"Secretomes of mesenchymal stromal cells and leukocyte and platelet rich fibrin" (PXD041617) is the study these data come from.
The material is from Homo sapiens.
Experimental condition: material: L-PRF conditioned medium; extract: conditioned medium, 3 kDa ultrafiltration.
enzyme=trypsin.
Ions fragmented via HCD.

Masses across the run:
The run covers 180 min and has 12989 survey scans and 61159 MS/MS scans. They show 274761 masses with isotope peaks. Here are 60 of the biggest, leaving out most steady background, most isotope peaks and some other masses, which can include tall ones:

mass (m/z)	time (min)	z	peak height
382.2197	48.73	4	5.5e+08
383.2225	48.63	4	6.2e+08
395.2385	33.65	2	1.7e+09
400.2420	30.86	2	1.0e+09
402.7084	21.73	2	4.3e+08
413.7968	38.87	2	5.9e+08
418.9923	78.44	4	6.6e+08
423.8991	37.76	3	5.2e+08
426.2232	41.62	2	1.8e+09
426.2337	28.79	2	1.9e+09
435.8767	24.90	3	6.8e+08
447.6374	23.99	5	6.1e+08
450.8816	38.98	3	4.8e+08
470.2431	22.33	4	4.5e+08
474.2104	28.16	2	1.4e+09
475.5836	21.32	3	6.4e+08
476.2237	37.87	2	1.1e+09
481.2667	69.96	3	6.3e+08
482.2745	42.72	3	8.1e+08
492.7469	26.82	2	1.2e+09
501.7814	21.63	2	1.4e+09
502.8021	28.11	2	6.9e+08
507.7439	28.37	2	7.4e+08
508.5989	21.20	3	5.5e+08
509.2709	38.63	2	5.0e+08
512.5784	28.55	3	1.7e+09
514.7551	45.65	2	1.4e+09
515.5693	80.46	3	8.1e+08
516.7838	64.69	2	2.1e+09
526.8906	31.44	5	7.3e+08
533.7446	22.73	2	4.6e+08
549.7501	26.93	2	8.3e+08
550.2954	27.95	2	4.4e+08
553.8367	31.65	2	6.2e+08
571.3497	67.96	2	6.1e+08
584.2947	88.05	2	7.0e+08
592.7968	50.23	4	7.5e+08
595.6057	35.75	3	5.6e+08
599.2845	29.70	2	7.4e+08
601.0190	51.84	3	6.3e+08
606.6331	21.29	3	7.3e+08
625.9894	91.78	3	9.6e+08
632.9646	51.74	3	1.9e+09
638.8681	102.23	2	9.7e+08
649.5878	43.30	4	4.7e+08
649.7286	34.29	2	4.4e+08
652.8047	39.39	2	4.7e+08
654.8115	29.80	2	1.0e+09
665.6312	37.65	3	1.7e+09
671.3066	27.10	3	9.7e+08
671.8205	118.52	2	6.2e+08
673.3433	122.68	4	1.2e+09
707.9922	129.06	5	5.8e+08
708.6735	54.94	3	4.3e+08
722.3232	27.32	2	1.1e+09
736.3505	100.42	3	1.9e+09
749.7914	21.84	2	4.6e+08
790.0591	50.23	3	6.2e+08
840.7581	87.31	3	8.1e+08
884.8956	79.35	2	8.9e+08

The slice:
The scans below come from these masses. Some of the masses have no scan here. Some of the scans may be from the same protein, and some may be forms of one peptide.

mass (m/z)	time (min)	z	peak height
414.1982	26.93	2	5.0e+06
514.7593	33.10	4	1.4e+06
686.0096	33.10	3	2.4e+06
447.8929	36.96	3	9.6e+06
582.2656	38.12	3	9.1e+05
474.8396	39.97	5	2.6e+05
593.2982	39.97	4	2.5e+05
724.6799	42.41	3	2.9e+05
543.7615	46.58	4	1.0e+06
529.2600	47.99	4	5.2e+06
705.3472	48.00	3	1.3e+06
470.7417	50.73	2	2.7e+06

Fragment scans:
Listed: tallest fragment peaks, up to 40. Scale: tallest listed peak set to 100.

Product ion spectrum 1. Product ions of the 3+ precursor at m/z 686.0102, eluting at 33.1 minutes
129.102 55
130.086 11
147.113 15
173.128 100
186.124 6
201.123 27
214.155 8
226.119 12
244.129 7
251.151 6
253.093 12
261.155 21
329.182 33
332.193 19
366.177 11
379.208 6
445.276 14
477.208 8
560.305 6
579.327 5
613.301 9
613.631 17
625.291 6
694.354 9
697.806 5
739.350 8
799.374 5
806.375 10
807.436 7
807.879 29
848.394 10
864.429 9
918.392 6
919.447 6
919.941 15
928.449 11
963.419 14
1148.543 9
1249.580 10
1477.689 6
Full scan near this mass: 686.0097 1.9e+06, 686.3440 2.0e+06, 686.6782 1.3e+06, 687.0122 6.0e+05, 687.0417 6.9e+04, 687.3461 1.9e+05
Hits:
- TVQIHDITGKDC[Carbamidomethyl]QDIANK - 99%
Assigned peaks:
m/z 147.113: y1 +K
m/z 261.155: y2 +N
m/z 332.193: y3 +A
m/z 445.276: y4 +I
m/z 560.305: y5 +D
m/z 848.394: y7 +C[Carbamidomethyl]Q
m/z 963.419: y8 +D
m/z 1148.543: y10 +GK
m/z 1249.580: y11 +T
m/z 625.291: y11++
m/z 1477.689: y13 +DI
m/z 739.350: y13++
m/z 807.879: y14++ +H
m/z 864.429: y15++ +I
m/z 928.449: y16++ +Q
m/z 201.123: b2 +TV
m/z 329.182: b3 +Q
m/z 579.327: b5 +IH
m/z 694.354: b6 +D
m/z 807.436: b7 +I
m/z 806.375: b14++
m/z 129.102: y1-H2O
m/z 130.086: y1-NH3
m/z 244.129: y2-NH3
m/z 799.374: y14-NH3++
m/z 919.447: y16-H2O++
m/z 919.941: y16-NH3++
m/z 173.128: a2
m/z 186.124: int. GK
m/z 251.151: int. IH
m/z 253.093: int. HD
m/z 366.177: int. IHD
m/z 379.208: int. QIH

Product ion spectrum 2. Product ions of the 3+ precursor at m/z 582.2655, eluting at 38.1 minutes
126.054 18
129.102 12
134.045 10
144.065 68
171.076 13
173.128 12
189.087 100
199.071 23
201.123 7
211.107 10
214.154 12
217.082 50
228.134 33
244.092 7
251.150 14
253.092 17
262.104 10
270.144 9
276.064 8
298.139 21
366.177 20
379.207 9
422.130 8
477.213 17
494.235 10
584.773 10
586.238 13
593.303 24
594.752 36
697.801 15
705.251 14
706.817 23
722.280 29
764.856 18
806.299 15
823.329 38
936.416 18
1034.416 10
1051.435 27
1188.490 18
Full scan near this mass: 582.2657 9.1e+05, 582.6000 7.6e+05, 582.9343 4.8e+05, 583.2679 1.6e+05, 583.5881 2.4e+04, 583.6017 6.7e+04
Hits:
- DTVQIHDITGKDC[Carbamidomethyl]QD - 99%
Assigned peaks:
m/z 134.045: y1 +D
m/z 262.104: y2 +Q
m/z 422.130: y3 +C[Carbamidomethyl]
m/z 722.280: y6 +GKD
m/z 823.329: y7 +T
m/z 936.416: y8 +I
m/z 1051.435: y9 +D
m/z 1188.490: y10 +H
m/z 594.752: y10++
m/z 764.856: y13++ +VQI
m/z 217.082: b2 +DT
m/z 244.092: y2-H2O
m/z 705.251: y6-NH3
m/z 806.299: y7-NH3
m/z 1034.416: y9-NH3
m/z 586.238: y10-NH3++
m/z 706.817: y12-NH3++
m/z 199.071: b2-H2O
m/z 298.139: b3-H2O
m/z 189.087: a2
m/z 173.128: int. TV-CO
m/z 201.123: int. TV
m/z 228.134: int. VQ
m/z 251.150: int. IH
m/z 253.092: int. HD
m/z 276.064: int. DC[Carbamidomethyl]
m/z 366.177: int. IHD
m/z 379.207: int. QIH
m/z 494.235: int. QIHD

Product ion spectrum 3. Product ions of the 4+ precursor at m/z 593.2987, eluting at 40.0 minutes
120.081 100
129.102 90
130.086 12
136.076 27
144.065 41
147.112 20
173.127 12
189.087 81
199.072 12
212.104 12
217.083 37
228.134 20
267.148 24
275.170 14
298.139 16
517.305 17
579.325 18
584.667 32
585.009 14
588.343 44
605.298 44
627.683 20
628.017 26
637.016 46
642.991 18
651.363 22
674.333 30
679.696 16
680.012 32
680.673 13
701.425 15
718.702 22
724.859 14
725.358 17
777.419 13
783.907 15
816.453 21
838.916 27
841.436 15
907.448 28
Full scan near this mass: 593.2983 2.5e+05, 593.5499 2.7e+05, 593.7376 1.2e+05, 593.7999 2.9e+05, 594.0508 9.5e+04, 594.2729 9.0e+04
Hits:
- DTVQIHDITGKDCQDIANKGAK - 99%
Assigned peaks:
m/z 147.112: y1 +K
m/z 275.170: y3 +GA
m/z 517.305: y5 +NK
m/z 588.343: y6 +A
m/z 701.425: y7 +I
m/z 816.453: y8 +D
m/z 674.333: y13++
m/z 724.859: y14++ +T
m/z 838.916: y16++ +DI
m/z 907.448: y17++ +H
m/z 605.298: y17+++
m/z 642.991: y18+++ +I
m/z 718.702: y20+++ +VQ
m/z 217.083: b2 +DT
m/z 129.102: y1-H2O
m/z 130.086: y1-NH3
m/z 199.072: b2-H2O
m/z 298.139: b3-H2O
m/z 189.087: a2
m/z 228.134: int. VQ
m/z 725.358: y14++ isotope

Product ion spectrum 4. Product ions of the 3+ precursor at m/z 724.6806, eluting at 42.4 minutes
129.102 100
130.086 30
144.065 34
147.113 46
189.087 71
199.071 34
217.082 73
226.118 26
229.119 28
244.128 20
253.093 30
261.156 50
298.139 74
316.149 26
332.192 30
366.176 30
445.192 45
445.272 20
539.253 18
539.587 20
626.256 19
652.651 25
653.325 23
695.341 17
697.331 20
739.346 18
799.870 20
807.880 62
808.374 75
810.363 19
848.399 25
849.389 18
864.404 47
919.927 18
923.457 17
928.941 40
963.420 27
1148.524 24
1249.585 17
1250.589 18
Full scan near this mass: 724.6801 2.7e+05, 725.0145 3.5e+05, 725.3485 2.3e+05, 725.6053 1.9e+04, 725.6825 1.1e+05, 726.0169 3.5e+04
Compared with scan 1, this peptide measures about 116.01 Da heavier. The peaks in common include scan 1's y3, y4, y7, y8, y10, y11, y13++ and y14++. Moved by the same mass: that scan's b3 to 445.192 (b4 here), b5 to 695.341 (b6 here), b6 to 810.363 (b7 here), b7 to 923.457 (b8 here).
Hits:
- DTVQ[Deamidated]IHDITGKDC[Carbamidomethyl]QDIANK - 99%
Assigned peaks:
m/z 147.113: y1 +K
m/z 261.156: y2 +N
m/z 332.192: y3 +A
m/z 445.272: y4 +I
m/z 848.399: y7 +C[Carbamidomethyl]QD
m/z 963.420: y8 +D
m/z 1148.524: y10 +GK
m/z 1249.585: y11 +T
m/z 739.346: y13++ +DI
m/z 807.880: y14++ +H
m/z 928.941: y16++ +Q[Deamidated]I
m/z 652.651: y17+++ +V
m/z 217.082: b2 +DT
m/z 316.149: b3 +V
m/z 445.192: b4 +Q[Deamidated]
m/z 695.341: b6 +IH
m/z 810.363: b7 +D
m/z 923.457: b8 +I
m/z 129.102: y1-H2O
m/z 130.086: y1-NH3
m/z 244.128: y2-NH3
m/z 919.927: y16-H2O++
m/z 199.071: b2-H2O
m/z 298.139: b3-H2O
m/z 189.087: a2
m/z 229.119: int. VQ[Deamidated]
m/z 253.093: int. HD
m/z 366.176: int. IHD
m/z 808.374: y14++ isotope
m/z 1250.589: y11 isotope

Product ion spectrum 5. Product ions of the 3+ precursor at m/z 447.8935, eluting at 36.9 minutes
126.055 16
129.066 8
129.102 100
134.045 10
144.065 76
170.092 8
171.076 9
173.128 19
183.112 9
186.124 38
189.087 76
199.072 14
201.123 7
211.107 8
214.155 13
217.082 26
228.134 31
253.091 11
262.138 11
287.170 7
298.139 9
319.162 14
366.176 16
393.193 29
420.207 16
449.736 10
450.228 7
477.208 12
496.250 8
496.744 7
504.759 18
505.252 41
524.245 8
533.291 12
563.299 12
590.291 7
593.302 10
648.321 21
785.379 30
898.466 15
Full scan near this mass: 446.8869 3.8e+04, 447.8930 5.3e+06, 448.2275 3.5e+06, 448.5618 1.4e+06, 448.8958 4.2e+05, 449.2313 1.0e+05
Compared with scan 2, the neutral mass is about 403.12 Da lighter. The peaks in common include scan 2's b2 and y1. Shifted by that mass: scan 2's y6 to 319.162 (y3 here), y7 to 420.207 (y4 here), y8 to 533.291 (y5 here), y9 to 648.321 (y6 here), y10 to 785.379 (y7 here).
Hits:
- DTVQIHDITGKD - 99%
Assigned peaks:
m/z 134.045: y1 +D
m/z 262.138: y2 +K
m/z 319.162: y3 +G
m/z 420.207: y4 +T
m/z 533.291: y5 +I
m/z 648.321: y6 +D
m/z 785.379: y7 +H
m/z 393.193: y7++
m/z 898.466: y8 +I
m/z 449.736: y8++
m/z 563.299: y10++ +VQ
m/z 217.082: b2 +DT
m/z 504.759: y9-H2O++
m/z 505.252: y9-NH3++
m/z 199.072: b2-H2O
m/z 298.139: b3-H2O
m/z 189.087: a2
m/z 173.128: int. TV-CO
m/z 183.112: int. TV-H2O
m/z 186.124: int. GK
m/z 201.123: int. TV
m/z 228.134: int. VQ
m/z 253.091: int. HD
m/z 287.170: int. TGK
m/z 366.176: int. IHD

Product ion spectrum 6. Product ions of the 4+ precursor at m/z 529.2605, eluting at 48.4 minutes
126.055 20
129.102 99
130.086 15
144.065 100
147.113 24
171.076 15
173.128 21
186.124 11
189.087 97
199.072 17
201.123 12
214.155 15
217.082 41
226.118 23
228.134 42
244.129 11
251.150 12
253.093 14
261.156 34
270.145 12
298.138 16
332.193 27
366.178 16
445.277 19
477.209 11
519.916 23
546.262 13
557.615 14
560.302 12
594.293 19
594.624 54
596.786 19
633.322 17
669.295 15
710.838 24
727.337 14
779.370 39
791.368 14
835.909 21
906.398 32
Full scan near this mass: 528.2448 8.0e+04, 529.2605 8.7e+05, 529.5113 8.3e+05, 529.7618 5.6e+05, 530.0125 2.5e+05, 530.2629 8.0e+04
Compared with scan 1, this peptide measures about 58.00 Da heavier. The peaks in common include scan 1's y1, y2, y3, y4 and y5. Shifted by that mass: that scan's y7 to 906.398 (y8 here).
Hits:
- DTVQIHDITGKDCQDIANK - 99%
Assigned peaks:
m/z 147.113: y1 +K
m/z 261.156: y2 +N
m/z 332.193: y3 +A
m/z 445.277: y4 +I
m/z 560.302: y5 +D
m/z 791.368: y7 +CQ
m/z 906.398: y8 +D
m/z 546.262: y10++ +GK
m/z 596.786: y11++ +T
m/z 710.838: y13++ +DI
m/z 779.370: y14++ +H
m/z 519.916: y14+++
m/z 835.909: y15++ +I
m/z 557.615: y15+++
m/z 633.322: y17+++ +VQ
m/z 217.082: b2 +DT
m/z 129.102: y1-H2O
m/z 130.086: y1-NH3
m/z 244.129: y2-NH3
m/z 199.072: b2-H2O
m/z 298.138: b3-H2O
m/z 189.087: a2
m/z 173.128: int. TV-CO
m/z 186.124: int. GK
m/z 201.123: int. TV
m/z 228.134: int. VQ
m/z 251.150: int. IH
m/z 253.093: int. HD
m/z 366.178: int. IHD

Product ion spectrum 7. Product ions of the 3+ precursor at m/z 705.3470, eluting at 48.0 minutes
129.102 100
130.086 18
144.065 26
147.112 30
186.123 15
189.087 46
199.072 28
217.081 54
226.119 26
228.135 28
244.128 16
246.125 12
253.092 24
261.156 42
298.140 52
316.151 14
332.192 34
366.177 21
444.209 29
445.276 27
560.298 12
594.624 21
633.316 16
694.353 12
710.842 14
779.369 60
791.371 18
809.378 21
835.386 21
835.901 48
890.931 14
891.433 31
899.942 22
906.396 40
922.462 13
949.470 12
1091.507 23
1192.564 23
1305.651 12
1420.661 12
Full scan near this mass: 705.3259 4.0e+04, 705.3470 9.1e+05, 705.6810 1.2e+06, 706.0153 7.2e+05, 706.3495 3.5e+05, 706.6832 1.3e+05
The same neutral mass as scan 6, at another charge and at about the same time. Shared peaks include that scan's y4, y5, y7, y8, y13++, y14++, y15++ and y17+++.
Hits:
- DTVQIHDITGKDCQDIANK - 99%
Assigned peaks:
m/z 147.112: y1 +K
m/z 261.156: y2 +N
m/z 332.192: y3 +A
m/z 445.276: y4 +I
m/z 560.298: y5 +D
m/z 791.371: y7 +CQ
m/z 906.396: y8 +D
m/z 1091.507: y10 +GK
m/z 1192.564: y11 +T
m/z 1305.651: y12 +I
m/z 1420.661: y13 +D
m/z 710.842: y13++
m/z 779.369: y14++ +H
m/z 835.901: y15++ +I
m/z 899.942: y16++ +Q
m/z 949.470: y17++ +V
m/z 633.316: y17+++
m/z 217.081: b2 +DT
m/z 316.151: b3 +V
m/z 444.209: b4 +Q
m/z 694.353: b6 +IH
m/z 809.378: b7 +D
m/z 922.462: b8 +I
m/z 835.386: b15++
m/z 129.102: y1-H2O
m/z 130.086: y1-NH3
m/z 244.128: y2-NH3
m/z 890.931: y16-H2O++
m/z 891.433: y16-NH3++
m/z 199.072: b2-H2O
m/z 298.140: b3-H2O
m/z 189.087: a2
m/z 186.123: int. GK
m/z 228.135: int. VQ
m/z 253.092: int. HD
m/z 366.177: int. IHD

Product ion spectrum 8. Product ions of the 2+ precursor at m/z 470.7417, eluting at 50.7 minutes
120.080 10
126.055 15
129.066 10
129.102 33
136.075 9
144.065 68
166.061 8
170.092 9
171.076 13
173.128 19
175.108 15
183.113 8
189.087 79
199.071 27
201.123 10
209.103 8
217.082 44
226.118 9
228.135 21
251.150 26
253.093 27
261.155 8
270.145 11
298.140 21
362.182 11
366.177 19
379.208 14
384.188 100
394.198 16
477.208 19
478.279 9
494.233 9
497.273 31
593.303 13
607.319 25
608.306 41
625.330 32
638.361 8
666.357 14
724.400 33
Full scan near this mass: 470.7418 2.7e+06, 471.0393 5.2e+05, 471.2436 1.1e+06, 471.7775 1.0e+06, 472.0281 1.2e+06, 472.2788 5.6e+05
Relative to scan 5, the neutral mass is about 401.19 Da lighter. Shared peaks include that scan's b2. Moved by the same mass: that scan's y7 to 384.188 (y3 here), y8 to 497.273 (y4 here).
Hits:
- DTVQIHDI - 99%
Assigned peaks:
m/z 384.188: y3 +HDI
m/z 497.273: y4 +I
m/z 625.330: y5 +Q
m/z 724.400: y6 +V
m/z 217.082: b2 +DT
m/z 366.177: y3-H2O
m/z 607.319: y5-H2O
m/z 608.306: y5-NH3
m/z 199.071: b2-H2O
m/z 298.140: b3-H2O
m/z 189.087: a2
m/z 173.128: int. TV-CO
m/z 183.113: int. TV-H2O
m/z 201.123: int. TV
m/z 228.135: int. VQ
m/z 251.150: int. IH
m/z 253.093: int. HD
m/z 379.208: int. QIH
m/z 478.279: int. VQIH
m/z 494.233: int. QIHD

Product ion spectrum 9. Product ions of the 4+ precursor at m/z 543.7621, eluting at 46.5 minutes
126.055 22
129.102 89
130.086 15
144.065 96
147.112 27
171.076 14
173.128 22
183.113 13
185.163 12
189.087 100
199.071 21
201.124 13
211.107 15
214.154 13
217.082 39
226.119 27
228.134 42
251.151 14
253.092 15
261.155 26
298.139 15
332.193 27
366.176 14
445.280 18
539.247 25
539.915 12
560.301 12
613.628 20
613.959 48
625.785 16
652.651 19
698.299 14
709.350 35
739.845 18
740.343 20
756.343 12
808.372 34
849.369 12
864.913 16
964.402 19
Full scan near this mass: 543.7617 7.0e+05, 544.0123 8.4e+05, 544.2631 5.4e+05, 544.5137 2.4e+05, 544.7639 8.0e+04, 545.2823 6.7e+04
Same neutral mass as scan 4, at another charge, but 4 min later. A modification may sit on another residue here, which would move the fragments between the two sites. The peaks in common include scan 4's b2, y1, y2, y3, y4 and y17+++.
Hits:
- DTVQIHDITGKDC[Carbamidomethyl]Q[Deamidated]DIANK - 98%
Assigned peaks:
m/z 147.112: y1 +K
m/z 261.155: y2 +N
m/z 332.193: y3 +A
m/z 445.280: y4 +I
m/z 560.301: y5 +D
m/z 849.369: y7 +C[Carbamidomethyl]Q[Deamidated]
m/z 964.402: y8 +D
m/z 625.785: y11++ +TGK
m/z 739.845: y13++ +DI
m/z 808.372: y14++ +H
m/z 539.247: y14+++
m/z 864.913: y15++ +I
m/z 652.651: y17+++ +VQ
m/z 217.082: b2 +DT
m/z 129.102: y1-H2O
m/z 130.086: y1-NH3
m/z 199.071: b2-H2O
m/z 298.139: b3-H2O
m/z 189.087: a2
m/z 173.128: int. TV-CO
m/z 183.113: int. TV-H2O
m/z 201.124: int. TV
m/z 228.134: int. VQ
m/z 251.151: int. IH
m/z 253.092: int. HD
m/z 366.176: int. IHD
m/z 740.343: y13++ isotope

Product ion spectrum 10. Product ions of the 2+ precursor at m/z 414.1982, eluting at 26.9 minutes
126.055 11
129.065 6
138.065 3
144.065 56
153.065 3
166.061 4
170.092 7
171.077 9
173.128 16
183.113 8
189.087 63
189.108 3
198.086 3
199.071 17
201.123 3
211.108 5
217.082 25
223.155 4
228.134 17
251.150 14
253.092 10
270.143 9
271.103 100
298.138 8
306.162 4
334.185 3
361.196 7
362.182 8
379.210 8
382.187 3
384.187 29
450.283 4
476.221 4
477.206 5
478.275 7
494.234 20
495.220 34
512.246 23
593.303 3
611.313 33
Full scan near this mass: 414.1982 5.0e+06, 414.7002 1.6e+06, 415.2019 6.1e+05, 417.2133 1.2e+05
Compared with scan 8, the neutral mass is about 113.09 Da lighter. The peaks in common include scan 8's b2. Shifted by that mass: scan 8's y3 to 271.103 (y2 here), y4 to 384.187 (y3 here), y5 to 512.246 (y4 here), y6 to 611.313 (y5 here).
Hits:
- DTVQIHD - 98%
Assigned peaks:
m/z 271.103: y2 +HD
m/z 384.187: y3 +I
m/z 512.246: y4 +Q
m/z 611.313: y5 +V
m/z 306.162: y5++
m/z 217.082: b2 +DT
m/z 253.092: y2-H2O
m/z 494.234: y4-H2O
m/z 495.220: y4-NH3
m/z 593.303: y5-H2O
m/z 199.071: b2-H2O
m/z 298.138: b3-H2O
m/z 189.087: a2
m/z 173.128: int. TV-CO
m/z 183.113: int. TV-H2O
m/z 201.123: int. TV
m/z 223.155: int. IH-CO
m/z 228.134: int. VQ
m/z 251.150: int. IH
m/z 379.210: int. QIH
m/z 478.275: int. VQIH

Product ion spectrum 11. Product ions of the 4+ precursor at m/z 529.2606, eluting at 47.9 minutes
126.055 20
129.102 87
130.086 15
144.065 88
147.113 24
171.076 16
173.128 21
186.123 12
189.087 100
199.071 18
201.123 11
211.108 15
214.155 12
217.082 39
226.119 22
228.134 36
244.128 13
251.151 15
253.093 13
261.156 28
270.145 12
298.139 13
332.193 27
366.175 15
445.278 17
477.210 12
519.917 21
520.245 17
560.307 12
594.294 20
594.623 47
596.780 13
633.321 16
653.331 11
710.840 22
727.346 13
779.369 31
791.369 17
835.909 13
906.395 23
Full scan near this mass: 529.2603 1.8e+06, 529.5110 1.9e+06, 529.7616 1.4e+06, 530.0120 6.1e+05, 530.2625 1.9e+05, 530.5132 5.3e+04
Same precursor as scan 6. Recurring here: that scan's y7, y8, y11++, y13++, y14++, y14+++, y15++ and y17+++.
Hits:
- DTVQIHDITGKDCQDIANK - 99%
Assigned peaks:
m/z 147.113: y1 +K
m/z 261.156: y2 +N
m/z 332.193: y3 +A
m/z 445.278: y4 +I
m/z 560.307: y5 +D
m/z 791.369: y7 +CQ
m/z 906.395: y8 +D
m/z 596.780: y11++ +TGK
m/z 653.331: y12++ +I
m/z 710.840: y13++ +D
m/z 779.369: y14++ +H
m/z 519.917: y14+++
m/z 835.909: y15++ +I
m/z 633.321: y17+++ +VQ
m/z 217.082: b2 +DT
m/z 129.102: y1-H2O
m/z 130.086: y1-NH3
m/z 244.128: y2-NH3
m/z 199.071: b2-H2O
m/z 298.139: b3-H2O
m/z 189.087: a2
m/z 173.128: int. TV-CO
m/z 186.123: int. GK
m/z 201.123: int. TV
m/z 228.134: int. VQ
m/z 251.151: int. IH
m/z 253.093: int. HD
m/z 366.175: int. IHD

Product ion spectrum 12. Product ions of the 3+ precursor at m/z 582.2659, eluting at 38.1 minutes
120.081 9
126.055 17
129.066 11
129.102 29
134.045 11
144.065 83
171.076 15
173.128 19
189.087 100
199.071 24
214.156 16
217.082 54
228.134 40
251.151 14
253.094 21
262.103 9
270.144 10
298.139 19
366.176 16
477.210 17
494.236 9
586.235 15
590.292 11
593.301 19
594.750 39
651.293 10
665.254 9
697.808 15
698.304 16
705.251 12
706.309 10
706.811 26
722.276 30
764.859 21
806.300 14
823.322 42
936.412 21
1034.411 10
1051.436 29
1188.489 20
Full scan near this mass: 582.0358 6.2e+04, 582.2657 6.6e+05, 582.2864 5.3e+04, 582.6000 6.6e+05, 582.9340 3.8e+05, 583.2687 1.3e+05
The same precursor as scan 2 and at about the same time. Recurring here: scan 2's y2, y6, y7, y8, y9, y10, y10++ and y13++.
Hits:
- DTVQIHDITGKDC[Carbamidomethyl]QD - 99%
Assigned peaks:
m/z 134.045: y1 +D
m/z 262.103: y2 +Q
m/z 665.254: y5 +KDC[Carbamidomethyl]
m/z 722.276: y6 +G
m/z 823.322: y7 +T
m/z 936.412: y8 +I
m/z 1051.436: y9 +D
m/z 1188.489: y10 +H
m/z 594.750: y10++
m/z 651.293: y11++ +I
m/z 764.859: y13++ +VQ
m/z 217.082: b2 +DT
m/z 705.251: y6-NH3
m/z 806.300: y7-NH3
m/z 1034.411: y9-NH3
m/z 586.235: y10-NH3++
m/z 706.811: y12-NH3++
m/z 199.071: b2-H2O
m/z 298.139: b3-H2O
m/z 189.087: a2
m/z 228.134: int. VQ
m/z 251.151: int. IH
m/z 253.094: int. HD
m/z 366.176: int. IHD
m/z 494.236: int. QIHD

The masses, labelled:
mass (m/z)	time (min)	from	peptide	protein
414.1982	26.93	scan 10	DTVQIHD	FGG
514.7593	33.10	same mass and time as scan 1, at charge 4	TVQIHDITGKDC[Carbamidomethyl]QDIANK	FGG
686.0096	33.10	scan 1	TVQIHDITGKDC[Carbamidomethyl]QDIANK	FGG
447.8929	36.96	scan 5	DTVQIHDITGKD	FGG
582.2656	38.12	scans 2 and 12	DTVQIHDITGKDC[Carbamidomethyl]QD	FGG
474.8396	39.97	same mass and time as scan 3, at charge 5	DTVQIHDITGKDCQDIANKGAK	FGG
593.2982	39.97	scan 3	DTVQIHDITGKDCQDIANKGAK	FGG
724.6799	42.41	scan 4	DTVQ[Deamidated]IHDITGKDC[Carbamidomethyl]QDIANK	FGG
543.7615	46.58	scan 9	DTVQIHDITGKDC[Carbamidomethyl]Q[Deamidated]DIANK	FGG
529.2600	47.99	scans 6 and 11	DTVQIHDITGKDCQDIANK	FGG
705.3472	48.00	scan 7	DTVQIHDITGKDCQDIANK	FGG
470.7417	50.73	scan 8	DTVQIHDI	FGG

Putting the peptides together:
- Scans 1, 2, 3, 4, 5, 6, 7, 8, 9, 10, 11 and 12: 7 peptides of Fibrinogen gamma chain (FGG, P02679). These scans cover residues 167-188 of its 453 residues.